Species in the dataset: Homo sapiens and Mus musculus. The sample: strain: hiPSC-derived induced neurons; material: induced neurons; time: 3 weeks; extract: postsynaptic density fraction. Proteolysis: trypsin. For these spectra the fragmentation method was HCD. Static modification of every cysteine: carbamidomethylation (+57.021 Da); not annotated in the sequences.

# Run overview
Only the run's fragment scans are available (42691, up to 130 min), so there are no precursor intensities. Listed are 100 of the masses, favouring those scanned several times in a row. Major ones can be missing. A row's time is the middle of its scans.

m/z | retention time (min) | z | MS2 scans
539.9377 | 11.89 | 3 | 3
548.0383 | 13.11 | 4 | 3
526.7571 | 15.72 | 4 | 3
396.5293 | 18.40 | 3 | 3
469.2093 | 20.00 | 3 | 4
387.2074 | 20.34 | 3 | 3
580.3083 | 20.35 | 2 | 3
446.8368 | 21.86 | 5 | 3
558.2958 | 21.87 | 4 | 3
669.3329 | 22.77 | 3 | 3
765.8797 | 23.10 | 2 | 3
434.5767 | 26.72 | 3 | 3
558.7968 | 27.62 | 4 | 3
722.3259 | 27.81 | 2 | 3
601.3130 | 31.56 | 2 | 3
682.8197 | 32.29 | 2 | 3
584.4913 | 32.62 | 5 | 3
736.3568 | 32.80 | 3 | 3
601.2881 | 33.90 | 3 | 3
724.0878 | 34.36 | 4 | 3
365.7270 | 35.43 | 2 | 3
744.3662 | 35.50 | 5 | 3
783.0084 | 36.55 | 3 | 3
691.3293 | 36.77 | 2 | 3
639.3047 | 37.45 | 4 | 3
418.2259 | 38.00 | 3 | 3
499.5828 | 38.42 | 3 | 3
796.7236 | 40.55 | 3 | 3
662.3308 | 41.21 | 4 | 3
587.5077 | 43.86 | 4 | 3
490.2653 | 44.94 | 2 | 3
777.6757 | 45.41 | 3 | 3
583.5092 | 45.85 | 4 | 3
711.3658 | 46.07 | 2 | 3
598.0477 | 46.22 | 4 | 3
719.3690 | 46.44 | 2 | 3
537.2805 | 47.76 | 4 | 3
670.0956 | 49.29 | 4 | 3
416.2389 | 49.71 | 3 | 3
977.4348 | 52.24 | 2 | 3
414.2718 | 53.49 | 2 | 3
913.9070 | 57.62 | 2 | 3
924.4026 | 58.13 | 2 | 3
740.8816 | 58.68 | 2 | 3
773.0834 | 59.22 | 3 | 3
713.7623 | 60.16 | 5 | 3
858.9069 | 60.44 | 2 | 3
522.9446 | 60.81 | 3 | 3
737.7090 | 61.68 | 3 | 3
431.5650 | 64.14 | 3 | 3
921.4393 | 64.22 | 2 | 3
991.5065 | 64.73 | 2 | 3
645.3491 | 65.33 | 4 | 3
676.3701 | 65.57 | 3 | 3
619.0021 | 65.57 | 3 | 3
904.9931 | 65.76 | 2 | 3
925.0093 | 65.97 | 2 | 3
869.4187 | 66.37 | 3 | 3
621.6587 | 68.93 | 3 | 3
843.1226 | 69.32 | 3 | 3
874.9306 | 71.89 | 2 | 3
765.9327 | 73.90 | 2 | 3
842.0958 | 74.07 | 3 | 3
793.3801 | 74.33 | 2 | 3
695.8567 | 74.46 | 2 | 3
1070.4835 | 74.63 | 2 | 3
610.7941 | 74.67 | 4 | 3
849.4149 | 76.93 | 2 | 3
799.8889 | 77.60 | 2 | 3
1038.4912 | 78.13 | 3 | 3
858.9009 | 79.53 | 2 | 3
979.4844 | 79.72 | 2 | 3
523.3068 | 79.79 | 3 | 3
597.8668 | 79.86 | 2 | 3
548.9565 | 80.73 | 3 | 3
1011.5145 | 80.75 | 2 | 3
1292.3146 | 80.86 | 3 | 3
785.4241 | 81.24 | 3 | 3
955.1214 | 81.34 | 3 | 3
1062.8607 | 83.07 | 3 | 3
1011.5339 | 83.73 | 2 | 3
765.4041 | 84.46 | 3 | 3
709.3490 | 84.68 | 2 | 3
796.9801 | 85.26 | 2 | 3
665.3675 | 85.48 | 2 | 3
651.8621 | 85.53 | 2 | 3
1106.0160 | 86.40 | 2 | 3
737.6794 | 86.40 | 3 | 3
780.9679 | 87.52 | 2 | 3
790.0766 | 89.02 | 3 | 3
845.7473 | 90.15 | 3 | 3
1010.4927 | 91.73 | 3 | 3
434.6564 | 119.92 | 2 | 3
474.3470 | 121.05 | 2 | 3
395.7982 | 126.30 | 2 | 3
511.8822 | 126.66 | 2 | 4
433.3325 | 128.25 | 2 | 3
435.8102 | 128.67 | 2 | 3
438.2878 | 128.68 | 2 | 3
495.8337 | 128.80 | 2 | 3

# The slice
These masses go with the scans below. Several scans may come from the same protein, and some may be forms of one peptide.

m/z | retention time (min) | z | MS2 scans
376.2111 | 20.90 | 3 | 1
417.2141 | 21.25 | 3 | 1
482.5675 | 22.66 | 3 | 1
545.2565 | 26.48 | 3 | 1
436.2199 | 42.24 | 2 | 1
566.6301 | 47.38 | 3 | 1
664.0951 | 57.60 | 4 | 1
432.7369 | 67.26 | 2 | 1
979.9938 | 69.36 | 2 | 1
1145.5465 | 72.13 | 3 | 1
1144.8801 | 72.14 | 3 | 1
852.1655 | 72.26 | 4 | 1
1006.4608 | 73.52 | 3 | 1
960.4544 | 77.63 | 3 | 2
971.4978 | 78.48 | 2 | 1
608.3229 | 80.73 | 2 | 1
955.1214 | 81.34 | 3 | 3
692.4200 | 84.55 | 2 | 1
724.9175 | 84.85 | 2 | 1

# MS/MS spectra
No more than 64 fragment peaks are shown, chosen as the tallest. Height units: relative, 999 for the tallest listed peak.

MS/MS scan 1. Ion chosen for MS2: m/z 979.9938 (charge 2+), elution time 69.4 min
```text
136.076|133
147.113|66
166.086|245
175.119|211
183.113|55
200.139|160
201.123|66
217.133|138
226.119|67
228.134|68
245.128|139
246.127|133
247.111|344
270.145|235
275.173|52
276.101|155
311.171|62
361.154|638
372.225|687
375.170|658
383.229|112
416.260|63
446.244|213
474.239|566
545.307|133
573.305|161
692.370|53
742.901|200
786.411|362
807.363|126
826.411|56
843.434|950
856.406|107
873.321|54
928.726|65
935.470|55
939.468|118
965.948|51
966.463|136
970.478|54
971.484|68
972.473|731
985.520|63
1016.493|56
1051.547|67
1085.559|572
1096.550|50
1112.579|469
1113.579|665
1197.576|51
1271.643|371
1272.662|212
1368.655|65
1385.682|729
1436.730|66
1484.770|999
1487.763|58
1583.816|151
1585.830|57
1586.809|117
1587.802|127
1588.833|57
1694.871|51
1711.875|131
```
Identified fragments: y1 at 175.119; b2-CH4SO at 183.113; int. QV-CO at 200.139; int. QV at 228.134; b2 at 247.111; int. M[Oxidation]Q at 276.101; b3-CH4SO at 311.171; b3 at 375.170; y3 at 416.260; a4 at 446.244; b4 at 474.239; y4 at 545.307; b5 at 573.305; y7 at 786.411; y8-NH3 at 826.411; y8 at 843.434; b7-NH3 at 856.406; y9 at 972.473; y10 at 1085.559; y11 at 1271.643; y12-NH3 at 1368.655; y12 at 1385.682; y14 at 1583.816; y15 at 1711.875
Likeliest peptide: VM[Oxidation]QVVNWLEGPGSEQLR via the M+1 peak
Match confidence: confident
From: SEC14 domain and spectrin repeat-containing protein 1 (SESTD1, Q86VW0)

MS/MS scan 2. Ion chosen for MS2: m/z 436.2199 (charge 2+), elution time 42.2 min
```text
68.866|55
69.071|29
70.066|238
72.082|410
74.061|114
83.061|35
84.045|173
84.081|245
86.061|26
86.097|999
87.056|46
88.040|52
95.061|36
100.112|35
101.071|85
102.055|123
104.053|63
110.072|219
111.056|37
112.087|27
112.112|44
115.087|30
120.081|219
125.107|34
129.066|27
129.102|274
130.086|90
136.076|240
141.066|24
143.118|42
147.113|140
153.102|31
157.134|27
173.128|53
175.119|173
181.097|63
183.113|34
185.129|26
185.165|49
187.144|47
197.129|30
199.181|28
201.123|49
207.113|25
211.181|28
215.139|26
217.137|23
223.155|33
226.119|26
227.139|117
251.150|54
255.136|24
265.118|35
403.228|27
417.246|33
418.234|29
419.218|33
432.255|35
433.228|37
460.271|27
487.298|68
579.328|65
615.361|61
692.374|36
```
Identified fragments: imm. E-H2O at 84.045; imm. L/I at 86.097; imm. E at 102.055; imm. R-NH3 at 112.087; imm. F at 120.081; imm. Y at 136.076; y1 at 175.119; a2 at 265.118; y4 at 432.255; y5 at 579.328
Likeliest peptide: YEFGSLR
Match confidence: probable
From: Phosphatidylinositol 4-phosphate 3-kinase C2 domain-containing subunit beta (PIK3C2B, O00750)

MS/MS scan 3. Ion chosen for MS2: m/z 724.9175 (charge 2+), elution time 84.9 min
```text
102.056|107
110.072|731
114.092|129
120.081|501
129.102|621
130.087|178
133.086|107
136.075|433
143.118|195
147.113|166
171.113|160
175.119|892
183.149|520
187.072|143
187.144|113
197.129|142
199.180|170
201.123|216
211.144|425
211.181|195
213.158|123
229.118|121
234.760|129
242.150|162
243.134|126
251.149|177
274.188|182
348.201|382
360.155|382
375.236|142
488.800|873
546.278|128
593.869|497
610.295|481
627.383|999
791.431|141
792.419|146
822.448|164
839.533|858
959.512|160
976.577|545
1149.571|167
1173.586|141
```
Identified fragments: imm. E at 102.056; imm. H at 110.072; imm. Y at 136.075; y1 at 175.119; int. PL-CO at 183.149; int. VP at 197.129; int. PL at 211.144; int. LV at 213.158; int. IE at 243.134; int. LH at 251.149; int. PLH at 348.201; b3 at 360.155; y8++ at 488.800; y10++ at 593.869; b5 at 610.295; y5 at 627.383; b7 at 822.448; y7 at 839.533
Likeliest peptide: [Formyl]-YAPLHLVPLIER
Match confidence: probable
From: Cytoplasmic FMR1-interacting protein 2 (CYFIP2, Q96F07) (or a close relative)

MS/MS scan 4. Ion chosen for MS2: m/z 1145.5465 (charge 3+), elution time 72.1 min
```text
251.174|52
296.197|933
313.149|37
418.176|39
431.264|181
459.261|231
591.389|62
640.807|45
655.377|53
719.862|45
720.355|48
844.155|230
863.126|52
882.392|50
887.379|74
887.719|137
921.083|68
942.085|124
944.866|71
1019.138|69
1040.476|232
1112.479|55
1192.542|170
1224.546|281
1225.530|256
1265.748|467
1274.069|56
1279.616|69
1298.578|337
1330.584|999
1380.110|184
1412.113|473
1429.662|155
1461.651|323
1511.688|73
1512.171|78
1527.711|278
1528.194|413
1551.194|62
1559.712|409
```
Identified fragments: b3-H2O at 296.197; int. PVVY at 459.261; b6-H2O at 591.389; y22-CH4SO++ at 1192.542; y22++ at 1224.546; y11 at 1279.616; y24-CH4SO++ at 1298.578; y24++ at 1330.584; y25-CH4SO++ at 1380.110; y25++ at 1412.113; y26++ at 1461.651; y28-CH4SO++ at 1527.711; y28-NH3++ at 1551.194; y28++ at 1559.712
Likeliest peptide: LTVPVVYPDGTEQYFGSPSDM[Oxidation]ASTAENIRDR via the M+3 peak
Match confidence: possible
From: SEC14 domain and spectrin repeat-containing protein 1 (SESTD1, Q86VW0), if the peptide is right

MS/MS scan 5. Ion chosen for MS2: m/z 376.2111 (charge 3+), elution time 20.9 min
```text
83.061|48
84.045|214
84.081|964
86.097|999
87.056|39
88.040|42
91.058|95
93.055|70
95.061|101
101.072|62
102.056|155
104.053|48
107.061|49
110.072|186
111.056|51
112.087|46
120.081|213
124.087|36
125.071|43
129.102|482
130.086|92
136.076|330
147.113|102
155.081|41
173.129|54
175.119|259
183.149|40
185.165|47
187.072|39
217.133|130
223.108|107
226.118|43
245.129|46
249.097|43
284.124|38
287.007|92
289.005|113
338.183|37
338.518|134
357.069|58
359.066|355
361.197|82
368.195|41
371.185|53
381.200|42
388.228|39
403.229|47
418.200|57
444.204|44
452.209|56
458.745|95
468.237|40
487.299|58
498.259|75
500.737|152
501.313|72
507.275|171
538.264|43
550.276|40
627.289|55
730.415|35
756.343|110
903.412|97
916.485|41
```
Identified fragments: imm. E-H2O at 84.045; imm. K-NH3 at 84.081; imm. L/I at 86.097; imm. D at 88.040; imm. Q at 101.072; imm. E at 102.056; imm. R-NH3 at 112.087; y1 at 175.119; a2 at 183.149; int. PGE at 284.124; y9+++ at 338.518; y3 at 403.229; y8++ at 458.745; b5 at 468.237; y9-H2O++ at 498.259; y9++ at 507.275; y6 at 730.415; y8 at 916.485
Likeliest peptide: LPGEAQKIDR
Match confidence: confident
From: Brefeldin A-inhibited guanine nucleotide-exchange protein 1 (ARFGEF1, Q9Y6D6) (or a close relative)

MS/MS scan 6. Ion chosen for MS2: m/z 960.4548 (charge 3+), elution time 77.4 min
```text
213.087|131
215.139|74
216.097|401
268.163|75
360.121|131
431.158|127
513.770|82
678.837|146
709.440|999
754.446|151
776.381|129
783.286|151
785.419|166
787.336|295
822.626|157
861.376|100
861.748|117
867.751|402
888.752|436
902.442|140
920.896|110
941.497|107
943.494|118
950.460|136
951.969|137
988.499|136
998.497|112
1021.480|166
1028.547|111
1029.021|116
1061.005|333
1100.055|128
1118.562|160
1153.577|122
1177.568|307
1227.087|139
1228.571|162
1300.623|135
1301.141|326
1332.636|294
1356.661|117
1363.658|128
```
Identified fragments: b2 at 216.097; int. PDM[Oxidation] at 360.121; int. PDM[Oxidation]A at 431.158; y11++ at 678.837; y6 at 709.440; y23+++ at 888.752; y15++ at 902.442; y16++ at 951.969; y18++ at 1061.005; y10 at 1228.571; y23++ at 1332.636; y11 at 1356.661
Likeliest peptide: SQPDM[Oxidation]AIM[Oxidation]AVNSFVKDCEDPNPLIR
Match confidence: probable
From: AP-2 complex subunit beta (AP2B1, P63010)

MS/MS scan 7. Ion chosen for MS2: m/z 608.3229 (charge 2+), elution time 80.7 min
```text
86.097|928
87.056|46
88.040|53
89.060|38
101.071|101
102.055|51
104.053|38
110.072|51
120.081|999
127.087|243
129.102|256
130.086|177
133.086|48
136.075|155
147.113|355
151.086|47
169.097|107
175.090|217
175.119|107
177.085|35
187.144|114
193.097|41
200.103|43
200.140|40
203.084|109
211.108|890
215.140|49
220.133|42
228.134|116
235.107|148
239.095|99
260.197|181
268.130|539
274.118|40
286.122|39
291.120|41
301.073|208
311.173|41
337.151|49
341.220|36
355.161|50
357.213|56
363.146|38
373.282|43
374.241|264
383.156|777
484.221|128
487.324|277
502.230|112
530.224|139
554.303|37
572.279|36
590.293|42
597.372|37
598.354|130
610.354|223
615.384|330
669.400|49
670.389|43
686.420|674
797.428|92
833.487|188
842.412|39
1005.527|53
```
Identified fragments: imm. L/I at 86.097; imm. N at 87.056; imm. D at 88.040; imm. Q at 101.071; imm. F at 120.081; y1-H2O at 129.102; y1-NH3 at 130.086; y1 at 147.113; b2-H2O at 193.097; int. AQ at 200.103; int. LN-CO at 200.140; b2 at 211.108; int. LN at 228.134; y2 at 260.197; b3 at 268.130; int. LNL at 341.220; a4 at 355.161; y3-NH3 at 357.213; y3 at 374.241; b4 at 383.156; y4 at 487.324; a5 at 502.230; b5 at 530.224; y5-NH3 at 598.354; y5 at 615.384; y6-NH3 at 669.400; y6 at 686.420; y7 at 833.487; b8 at 842.412; y9 at 1005.527
Likeliest peptide: LN[Ammonia-loss]GDFAQLNLK
Match confidence: likely
From: Cadherin-2 (CDH2, P19022), if the peptide is right

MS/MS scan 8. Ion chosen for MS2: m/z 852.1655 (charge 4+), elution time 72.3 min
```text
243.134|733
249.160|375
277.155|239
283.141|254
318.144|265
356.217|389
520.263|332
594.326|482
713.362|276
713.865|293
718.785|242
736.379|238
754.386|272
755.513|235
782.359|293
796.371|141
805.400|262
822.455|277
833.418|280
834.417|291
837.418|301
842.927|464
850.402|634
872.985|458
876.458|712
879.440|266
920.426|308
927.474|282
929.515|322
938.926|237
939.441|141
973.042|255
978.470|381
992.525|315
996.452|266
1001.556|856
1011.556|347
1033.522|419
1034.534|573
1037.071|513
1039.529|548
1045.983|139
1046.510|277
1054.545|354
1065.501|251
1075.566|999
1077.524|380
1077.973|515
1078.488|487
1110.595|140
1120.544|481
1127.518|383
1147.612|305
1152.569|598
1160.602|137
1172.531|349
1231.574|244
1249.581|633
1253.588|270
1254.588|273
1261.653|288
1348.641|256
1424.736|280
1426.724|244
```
Identified fragments: b9++ at 520.263; b5 at 594.326; y13++ at 796.371; b8 at 876.458; y16++ at 938.926; y17++ at 996.452; b9 at 1039.529; y18-CH4SO++ at 1045.983; y18++ at 1077.973; y19++ at 1127.518
Likeliest peptide: HLLETPGQYLVYN[Deamidated]GDLVEYDADHM[Oxidation]AQLQR
Match confidence: possible
From: Exocyst complex component 8 (EXOC8, Q8IYI6), if the peptide is right

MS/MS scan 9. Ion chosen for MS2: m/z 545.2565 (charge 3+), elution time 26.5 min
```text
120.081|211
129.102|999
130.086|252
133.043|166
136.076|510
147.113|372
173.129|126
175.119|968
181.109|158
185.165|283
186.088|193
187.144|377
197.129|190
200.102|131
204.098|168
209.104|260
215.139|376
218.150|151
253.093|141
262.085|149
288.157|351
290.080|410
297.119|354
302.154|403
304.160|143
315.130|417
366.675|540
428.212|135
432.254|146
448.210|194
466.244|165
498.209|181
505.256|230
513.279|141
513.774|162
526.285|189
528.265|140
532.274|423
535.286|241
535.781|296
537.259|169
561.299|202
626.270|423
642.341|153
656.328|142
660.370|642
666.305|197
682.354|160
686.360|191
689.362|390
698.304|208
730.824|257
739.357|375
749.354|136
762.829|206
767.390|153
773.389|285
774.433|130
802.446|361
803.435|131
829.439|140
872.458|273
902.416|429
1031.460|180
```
Identified fragments: imm. C(cam) at 133.043; imm. Y at 136.076; y1 at 175.119; a2 at 181.109; b2 at 209.104; b6++ at 302.154; b7++ at 366.675; b8++ at 448.210; b5 at 466.244; y3 at 498.209; y4 at 626.270; y5 at 739.357; y6 at 902.416; y7 at 1031.460
Likeliest peptide: HALGSHEYIQYCR
Match confidence: confident
From: Phosphatidylinositol 4-phosphate 3-kinase C2 domain-containing subunit beta (PIK3C2B, O00750)

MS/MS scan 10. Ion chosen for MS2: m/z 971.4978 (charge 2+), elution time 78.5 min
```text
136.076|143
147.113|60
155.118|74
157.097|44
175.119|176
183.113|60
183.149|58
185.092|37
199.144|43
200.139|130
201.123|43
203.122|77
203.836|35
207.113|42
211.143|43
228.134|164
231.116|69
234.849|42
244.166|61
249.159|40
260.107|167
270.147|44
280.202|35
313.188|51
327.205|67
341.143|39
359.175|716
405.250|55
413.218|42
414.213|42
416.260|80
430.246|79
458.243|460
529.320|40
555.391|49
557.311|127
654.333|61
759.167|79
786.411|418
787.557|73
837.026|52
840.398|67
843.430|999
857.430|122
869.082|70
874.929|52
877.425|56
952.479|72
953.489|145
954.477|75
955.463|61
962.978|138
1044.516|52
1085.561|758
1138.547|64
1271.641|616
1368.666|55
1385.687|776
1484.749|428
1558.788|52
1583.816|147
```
Identified fragments: y1 at 175.119; int. VV at 199.144; int. QV-CO at 200.139; a2 at 203.122; int. QV at 228.134; b2 at 231.116; int. MQ at 260.107; int. VVN at 313.188; int. QVV at 327.205; int. EGPG at 341.143; b3 at 359.175; y8-H2O++ at 413.218; int. NWL at 414.213; y3 at 416.260; a4 at 430.246; b4 at 458.243; a5 at 529.320; b5 at 557.311; b6-NH3 at 654.333; y7 at 786.411; y8 at 843.430; b7 at 857.430; b8-NH3 at 953.489; prec-NH3++ at 962.978; y10 at 1085.561; y11 at 1271.641; y12-NH3 at 1368.666; y12 at 1385.687; y13 at 1484.749; y14 at 1583.816
Likeliest peptide: VMQVVNWLEGPGSEQLR
Match confidence: confident
From: SEC14 domain and spectrin repeat-containing protein 1 (SESTD1, Q86VW0)

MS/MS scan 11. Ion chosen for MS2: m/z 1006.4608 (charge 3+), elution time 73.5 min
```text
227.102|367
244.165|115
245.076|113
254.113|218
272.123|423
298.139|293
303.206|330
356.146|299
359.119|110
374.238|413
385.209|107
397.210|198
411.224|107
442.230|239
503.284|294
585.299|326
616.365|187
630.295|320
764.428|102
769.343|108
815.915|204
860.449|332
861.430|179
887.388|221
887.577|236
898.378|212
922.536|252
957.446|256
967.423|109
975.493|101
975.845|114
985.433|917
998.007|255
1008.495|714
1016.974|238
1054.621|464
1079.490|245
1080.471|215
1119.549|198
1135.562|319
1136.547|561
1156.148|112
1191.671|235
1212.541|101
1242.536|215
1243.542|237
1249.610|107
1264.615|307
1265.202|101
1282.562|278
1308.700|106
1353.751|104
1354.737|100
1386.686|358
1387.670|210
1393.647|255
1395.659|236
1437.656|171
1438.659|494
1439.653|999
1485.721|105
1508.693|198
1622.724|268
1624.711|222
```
Identified fragments: int. PEA at 298.139; y3 at 303.206; int. PEE at 356.146; int. NDE at 359.119; y4 at 374.238; int. PEAI at 411.224; y5 at 503.284; y6 at 616.365; b5 at 630.295; y8 at 860.449; b8-H2O at 967.423; b8 at 985.433; y18++ at 1016.974; y10 at 1135.562; y11 at 1264.615; b11 at 1282.562; y12 at 1393.647; b12 at 1395.659; y13 at 1508.693; y14 at 1622.724; b14 at 1624.711
Likeliest peptide: ILQDCPEEPEAINDEEQFDEIEAVGK
Match confidence: confident
From: SEC14 domain and spectrin repeat-containing protein 1 (SESTD1, Q86VW0)

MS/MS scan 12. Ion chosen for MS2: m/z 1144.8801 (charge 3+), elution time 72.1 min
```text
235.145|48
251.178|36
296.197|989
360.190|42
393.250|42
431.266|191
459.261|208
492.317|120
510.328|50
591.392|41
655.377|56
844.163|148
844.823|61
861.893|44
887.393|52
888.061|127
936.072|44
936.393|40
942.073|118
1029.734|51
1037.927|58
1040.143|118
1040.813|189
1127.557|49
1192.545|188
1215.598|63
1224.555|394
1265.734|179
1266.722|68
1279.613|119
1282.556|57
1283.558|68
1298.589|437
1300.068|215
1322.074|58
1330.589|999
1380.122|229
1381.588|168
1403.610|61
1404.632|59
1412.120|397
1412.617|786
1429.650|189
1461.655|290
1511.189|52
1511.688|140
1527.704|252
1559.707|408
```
Identified fragments: b3-H2O at 296.197; b4-H2O at 393.250; int. PVVY at 459.261; b5-H2O at 492.317; b5 at 510.328; b6-H2O at 591.392; y16++ at 861.893; y28+++ at 1040.143; y22-CH4SO++ at 1192.545; y22++ at 1224.555; y11 at 1279.613; y24-CH4SO++ at 1298.589; y24-NH3++ at 1322.074; y24++ at 1330.589; y25-CH4SO++ at 1380.122; y25-NH3++ at 1403.610; y25++ at 1412.120; y25++ isotope at 1412.617; y26-CH4SO++ at 1429.650; y26++ at 1461.655; y27++ at 1511.189; y27++ isotope at 1511.688; y28++ at 1559.707
Likeliest peptide: LTVPVVYPDGTEQYFGSPSDM[Oxidation]ASTAENIRDR via the M+1 peak
Match confidence: probable
From: SEC14 domain and spectrin repeat-containing protein 1 (SESTD1, Q86VW0)

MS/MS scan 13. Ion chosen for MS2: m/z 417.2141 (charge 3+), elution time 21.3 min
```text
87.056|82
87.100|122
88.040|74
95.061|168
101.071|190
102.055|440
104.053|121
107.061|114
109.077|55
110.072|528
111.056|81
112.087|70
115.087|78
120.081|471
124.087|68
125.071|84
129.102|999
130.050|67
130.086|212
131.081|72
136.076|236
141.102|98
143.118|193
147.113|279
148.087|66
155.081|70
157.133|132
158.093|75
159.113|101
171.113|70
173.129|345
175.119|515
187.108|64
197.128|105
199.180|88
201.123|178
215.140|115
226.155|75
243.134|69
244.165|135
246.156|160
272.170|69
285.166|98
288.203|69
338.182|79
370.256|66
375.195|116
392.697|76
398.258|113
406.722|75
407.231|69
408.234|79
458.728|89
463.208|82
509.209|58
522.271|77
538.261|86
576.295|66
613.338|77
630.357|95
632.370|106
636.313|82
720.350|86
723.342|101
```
Identified fragments: imm. Q at 101.071; imm. E at 102.055; imm. R-NH3 at 112.087; imm. F at 120.081; y1-NH3 at 158.093; y1 at 175.119; y2 at 246.156; b2 at 285.166; a3 at 370.256; y3 at 375.195; b3 at 398.258; y4 at 522.271; b10++ at 538.261; y6 at 636.313; y7 at 723.342
Likeliest peptide: RQLESGGFEAR
Match confidence: confident
From: Exocyst complex component 8 (EXOC8, Q8IYI6)

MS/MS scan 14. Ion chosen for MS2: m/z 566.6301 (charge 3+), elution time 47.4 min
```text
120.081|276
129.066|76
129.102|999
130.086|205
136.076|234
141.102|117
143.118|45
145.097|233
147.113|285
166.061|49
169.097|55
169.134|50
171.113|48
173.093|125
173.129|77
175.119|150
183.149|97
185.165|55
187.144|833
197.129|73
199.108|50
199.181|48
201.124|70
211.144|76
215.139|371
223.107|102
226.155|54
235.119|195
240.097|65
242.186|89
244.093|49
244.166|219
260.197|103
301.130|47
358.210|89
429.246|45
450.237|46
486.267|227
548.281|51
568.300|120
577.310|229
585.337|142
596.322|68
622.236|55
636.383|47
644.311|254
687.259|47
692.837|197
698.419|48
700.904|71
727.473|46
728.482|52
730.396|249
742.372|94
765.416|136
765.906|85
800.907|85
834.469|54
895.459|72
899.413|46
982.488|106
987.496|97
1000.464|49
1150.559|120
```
Identified fragments: int. GA at 129.066; y1-H2O at 129.102; y1-NH3 at 130.086; imm. Y at 136.076; y1 at 147.113; a2 at 187.144; b2-H2O at 197.129; b2 at 215.139; y2-H2O at 226.155; int. PH at 235.119; y2 at 244.166; int. HY at 301.130; y3 at 358.210; y4 at 429.246; y5 at 486.267; y6 at 585.337; y11++ at 644.311; int. PHYCE at 687.259; y12++ at 692.837; y7 at 698.419; y13++ at 742.372; y9 at 987.496; b8 at 1000.464; y10 at 1150.559
Likeliest peptide: TLVPHYCELVGANPK
Match confidence: confident
From: N-terminal kinase-like protein (SCYL1, Q96KG9)

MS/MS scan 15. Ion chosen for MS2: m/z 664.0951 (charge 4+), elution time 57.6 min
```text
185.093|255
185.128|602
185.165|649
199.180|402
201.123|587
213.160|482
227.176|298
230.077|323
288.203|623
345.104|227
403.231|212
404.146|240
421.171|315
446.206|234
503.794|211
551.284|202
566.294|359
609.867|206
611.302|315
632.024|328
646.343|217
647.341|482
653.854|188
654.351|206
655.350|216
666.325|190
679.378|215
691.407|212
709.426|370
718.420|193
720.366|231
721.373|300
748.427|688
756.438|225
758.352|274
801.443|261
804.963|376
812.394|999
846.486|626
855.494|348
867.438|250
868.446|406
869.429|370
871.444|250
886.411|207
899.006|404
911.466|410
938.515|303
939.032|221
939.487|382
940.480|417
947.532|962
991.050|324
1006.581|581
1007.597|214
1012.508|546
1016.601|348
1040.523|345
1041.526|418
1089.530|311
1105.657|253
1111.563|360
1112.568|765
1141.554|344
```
Identified fragments: b2 at 201.123; int. NDD at 345.104; y8++ at 503.794; y10++ at 609.867; y16+++ at 632.024; y11++ at 691.407; y12++ at 748.427; y6 at 756.438; y13++ at 804.963; y14-H2O++ at 846.486; y14++ at 855.494; y15++ at 899.006; y16-H2O++ at 938.515; y16++ at 947.532; y17++ at 991.050; y8 at 1006.581; y9 at 1105.657
Likeliest peptide: TVNDDQSPSTLNYLVHLQERPVK
Match confidence: confident
From: Phosphatidylinositol 4-phosphate 3-kinase C2 domain-containing subunit beta (PIK3C2B, O00750)
Likely co-fragmented peptide: LAETVFNFQEK, charge 2, m/z 663.34; its peaks: b2 at 185.128; y4 at 551.284; y6 at 812.394; y7 at 911.466; y8 at 1012.508; y9 at 1141.554

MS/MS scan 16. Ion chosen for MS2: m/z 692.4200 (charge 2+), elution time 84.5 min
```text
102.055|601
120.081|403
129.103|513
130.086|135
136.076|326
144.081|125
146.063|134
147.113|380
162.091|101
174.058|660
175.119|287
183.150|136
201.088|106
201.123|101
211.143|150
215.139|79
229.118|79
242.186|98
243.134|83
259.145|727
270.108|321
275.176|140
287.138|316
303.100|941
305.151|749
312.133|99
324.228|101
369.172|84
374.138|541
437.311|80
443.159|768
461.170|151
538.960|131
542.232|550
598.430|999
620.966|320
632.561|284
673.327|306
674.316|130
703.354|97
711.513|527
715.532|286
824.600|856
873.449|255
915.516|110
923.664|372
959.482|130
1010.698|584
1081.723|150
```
Identified fragments: imm. E at 102.055; y1-H2O at 129.103; y1-NH3 at 130.086; a1 at 146.063; y1 at 147.113; b1 at 174.058; int. LP-CO at 183.150; int. EA at 201.088; int. LP at 211.143; int. LK at 242.186; b2 at 303.100; int. ILP at 324.228; b3 at 374.138; int. ILPI at 437.311; b4-H2O at 443.159; b4 at 461.170; b5-H2O at 542.232; y5 at 598.430; b6 at 673.327; y6 at 711.513; y7 at 824.600; y8 at 923.664; y9 at 1010.698
Likeliest peptide: [Acetyl]-MEASVILPILKK
Match confidence: confident
From: SEC14 domain and spectrin repeat-containing protein 1 (SESTD1, Q86VW0)

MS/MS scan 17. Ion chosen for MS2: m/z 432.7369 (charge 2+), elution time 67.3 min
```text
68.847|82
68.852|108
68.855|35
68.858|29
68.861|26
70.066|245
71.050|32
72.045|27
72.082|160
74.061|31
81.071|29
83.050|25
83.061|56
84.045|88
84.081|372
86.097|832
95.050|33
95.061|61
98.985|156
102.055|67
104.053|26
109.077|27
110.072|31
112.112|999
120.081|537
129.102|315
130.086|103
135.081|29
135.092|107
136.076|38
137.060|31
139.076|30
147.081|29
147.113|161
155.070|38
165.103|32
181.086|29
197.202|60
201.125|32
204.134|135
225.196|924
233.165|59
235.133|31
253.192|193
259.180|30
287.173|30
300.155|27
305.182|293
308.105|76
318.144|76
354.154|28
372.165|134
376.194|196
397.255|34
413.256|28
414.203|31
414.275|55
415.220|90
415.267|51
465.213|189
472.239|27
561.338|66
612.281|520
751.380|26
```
Identified fragments: imm. T at 74.061; imm. K-NH3 at 84.081; imm. L/I at 86.097; y1-H2O at 129.102; y1-NH3 at 130.086; y1 at 147.113; a3 at 259.180; b3 at 287.173; y3 at 305.182; y4 at 465.213
Likeliest peptide: KTGICASK
Match confidence: probable
From: Cytosolic phospholipase A2 gamma (PLA2G4C, Q9UP65)

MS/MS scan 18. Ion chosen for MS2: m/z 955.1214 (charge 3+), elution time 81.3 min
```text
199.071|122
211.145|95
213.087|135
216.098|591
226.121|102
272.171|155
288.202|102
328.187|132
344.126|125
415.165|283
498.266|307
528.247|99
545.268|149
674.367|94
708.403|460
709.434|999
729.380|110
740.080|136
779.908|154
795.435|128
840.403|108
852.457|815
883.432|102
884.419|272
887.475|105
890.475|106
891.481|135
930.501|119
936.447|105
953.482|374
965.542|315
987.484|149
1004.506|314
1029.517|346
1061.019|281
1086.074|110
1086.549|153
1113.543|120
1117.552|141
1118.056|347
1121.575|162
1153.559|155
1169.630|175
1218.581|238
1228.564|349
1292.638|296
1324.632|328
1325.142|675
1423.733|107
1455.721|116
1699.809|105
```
Compared with scan 6, this peptide measures about 16.00 Da lighter. The peaks in common include scan 6's b2, y6, y10 and y18++. Moved by the same mass, divided by the ion's charge: that scan's y23++ to 1324.632.
Identified fragments: b2-NH3 at 199.071; b2 at 216.098; y2 at 288.202; int. PDM at 344.126; int. PDMA at 415.165; int. PDMAI at 528.247; y6 at 709.434; y17++ at 987.484; y18++ at 1061.019; y9 at 1113.543; y19++ at 1117.552; y19++ isotope at 1118.056; y21++ at 1218.581; y10 at 1228.564; y23-CH4SO++ at 1292.638; y23++ at 1324.632; y23++ isotope at 1325.142; y12 at 1455.721
Likeliest peptide: SQPDMAIM[Oxidation]AVNSFVKDCEDPNPLIR
Match confidence: probable
From: AP-2 complex subunit beta (AP2B1, P63010)

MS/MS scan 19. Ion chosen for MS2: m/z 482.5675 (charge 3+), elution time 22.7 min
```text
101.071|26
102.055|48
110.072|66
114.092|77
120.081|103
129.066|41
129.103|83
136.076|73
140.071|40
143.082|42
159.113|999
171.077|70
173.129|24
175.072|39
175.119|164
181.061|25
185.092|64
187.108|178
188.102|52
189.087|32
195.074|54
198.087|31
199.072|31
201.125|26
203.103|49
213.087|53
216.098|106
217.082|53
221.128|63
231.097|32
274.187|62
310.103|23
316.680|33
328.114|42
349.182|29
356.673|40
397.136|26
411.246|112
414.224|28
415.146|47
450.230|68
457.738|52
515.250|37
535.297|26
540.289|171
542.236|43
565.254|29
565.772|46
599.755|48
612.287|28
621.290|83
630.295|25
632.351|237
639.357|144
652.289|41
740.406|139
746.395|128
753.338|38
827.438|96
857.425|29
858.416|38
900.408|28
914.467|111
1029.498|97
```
Identified fragments: imm. E at 102.055; imm. H at 110.072; a2 at 159.113; int. ST-H2O at 171.077; int. TV-CO at 173.129; int. SS at 175.072; y1 at 175.119; b2 at 187.108; int. ST at 189.087; int. TD-H2O at 199.072; int. TV at 201.125; int. ET-CO at 203.103; int. ET-H2O at 213.087; int. TD at 217.082; int. ET at 231.097; y2 at 274.187; y3 at 411.246; y7++ at 414.224; y8++ at 457.738; y9++ at 515.250; y4 at 540.289; y10++ at 565.772; y11-H2O++ at 621.290; y11++ at 630.295; y5 at 639.357; y6 at 740.406; y7 at 827.438; y8 at 914.467; y9 at 1029.498
Likeliest peptide: SVETDSSTVEHVR
Match confidence: confident
From: Cytoplasmic FMR1-interacting protein 2 (CYFIP2, Q96F07)

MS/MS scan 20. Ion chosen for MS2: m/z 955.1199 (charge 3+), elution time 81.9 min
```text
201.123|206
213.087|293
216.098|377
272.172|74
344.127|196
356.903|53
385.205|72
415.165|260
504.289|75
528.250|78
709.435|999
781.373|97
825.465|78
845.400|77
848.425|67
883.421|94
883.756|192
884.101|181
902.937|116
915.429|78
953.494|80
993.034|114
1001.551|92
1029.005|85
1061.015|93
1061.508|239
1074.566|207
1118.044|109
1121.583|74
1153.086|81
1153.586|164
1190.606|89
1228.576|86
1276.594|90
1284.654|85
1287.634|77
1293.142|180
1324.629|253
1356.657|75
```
Same precursor as scan 18. Recurring here: scan 18's b2, y6, y10, y18++ and y23++.
Identified fragments: b2 at 216.098; int. PDM at 344.127; int. PDMA at 415.165; int. PDMAI at 528.250; y6 at 709.435; y14++ at 845.400; y23+++ at 883.421; y23+++ isotope at 883.756; y8 at 953.494; y18-CH4SO++ at 1029.005; y18++ at 1061.015; y20++ at 1153.086; y20++ isotope at 1153.586; y10 at 1228.576; y23++ at 1324.629; y11 at 1356.657
Likeliest peptide: SQPDMAIM[Oxidation]AVNSFVKDCEDPNPLIR
Match confidence: probable
Runners-up: SQPDM[Oxidation]AIMAVNSFVKDCEDPNPLIR, unlikely
The doubt is over which residue is modified.
From: AP-2 complex subunit beta (AP2B1, P63010)

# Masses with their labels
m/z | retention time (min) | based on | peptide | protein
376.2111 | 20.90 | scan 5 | LPGEAQKIDR | ARFGEF1 (or a close relative)
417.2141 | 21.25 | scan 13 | RQLESGGFEAR | EXOC8
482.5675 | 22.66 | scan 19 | SVETDSSTVEHVR | CYFIP2
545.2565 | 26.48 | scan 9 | HALGSHEYIQYCR | PIK3C2B
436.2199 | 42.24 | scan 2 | YEFGSLR | PIK3C2B
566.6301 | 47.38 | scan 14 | TLVPHYCELVGANPK | SCYL1
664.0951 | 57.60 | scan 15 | TVNDDQSPSTLNYLVHLQERPVK | PIK3C2B
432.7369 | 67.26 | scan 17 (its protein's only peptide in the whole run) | KTGICASK | PLA2G4C (rests on one peptide)
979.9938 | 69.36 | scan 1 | VM[Oxidation]QVVNWLEGPGSEQLR via the M+1 peak | SESTD1
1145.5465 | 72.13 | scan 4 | LTVPVVYPDGTEQYFGSPSDM[Oxidation]ASTAENIRDR via the M+3 peak (uncertain) | SESTD1, if the peptide is right
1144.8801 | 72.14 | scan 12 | LTVPVVYPDGTEQYFGSPSDM[Oxidation]ASTAENIRDR via the M+1 peak | SESTD1
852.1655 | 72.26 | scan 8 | HLLETPGQYLVYN[Deamidated]GDLVEYDADHM[Oxidation]AQLQR (uncertain) | EXOC8, if the peptide is right
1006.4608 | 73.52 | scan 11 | ILQDCPEEPEAINDEEQFDEIEAVGK | SESTD1
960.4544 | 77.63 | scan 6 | SQPDM[Oxidation]AIM[Oxidation]AVNSFVKDCEDPNPLIR | AP2B1
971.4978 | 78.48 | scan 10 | VMQVVNWLEGPGSEQLR | SESTD1
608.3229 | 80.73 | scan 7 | LN[Ammonia-loss]GDFAQLNLK (uncertain) | CDH2, if the peptide is right
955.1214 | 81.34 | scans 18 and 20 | SQPDMAIM[Oxidation]AVNSFVKDCEDPNPLIR | AP2B1
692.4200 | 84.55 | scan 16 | [Acetyl]-MEASVILPILKK | SESTD1
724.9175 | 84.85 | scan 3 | [Formyl]-YAPLHLVPLIER | CYFIP2 (or a close relative)

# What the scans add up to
- Scans 1, 10, 11, 12 and 16: 4 peptides of SEC14 domain and spectrin repeat-containing protein 1 (SESTD1, Q86VW0). These scans cover residues 1-12, 281-297, 614-639 and 645-675 of its 696 residues. Scan 4 may belong here too.
- Scans 2, 9 and 15: 3 peptides of Phosphatidylinositol 4-phosphate 3-kinase C2 domain-containing subunit beta (PIK3C2B, O00750). These scans cover residues 439-451, 474-496 and 806-812 of its 1634 residues.
- Scans 3 and 19: 2 peptides of Cytoplasmic FMR1-interacting protein 2 (CYFIP2, Q96F07). These scans cover residues 1078-1089 and 1252-1264 of its 1278 residues. 1 of the peptides could also come from a close relative.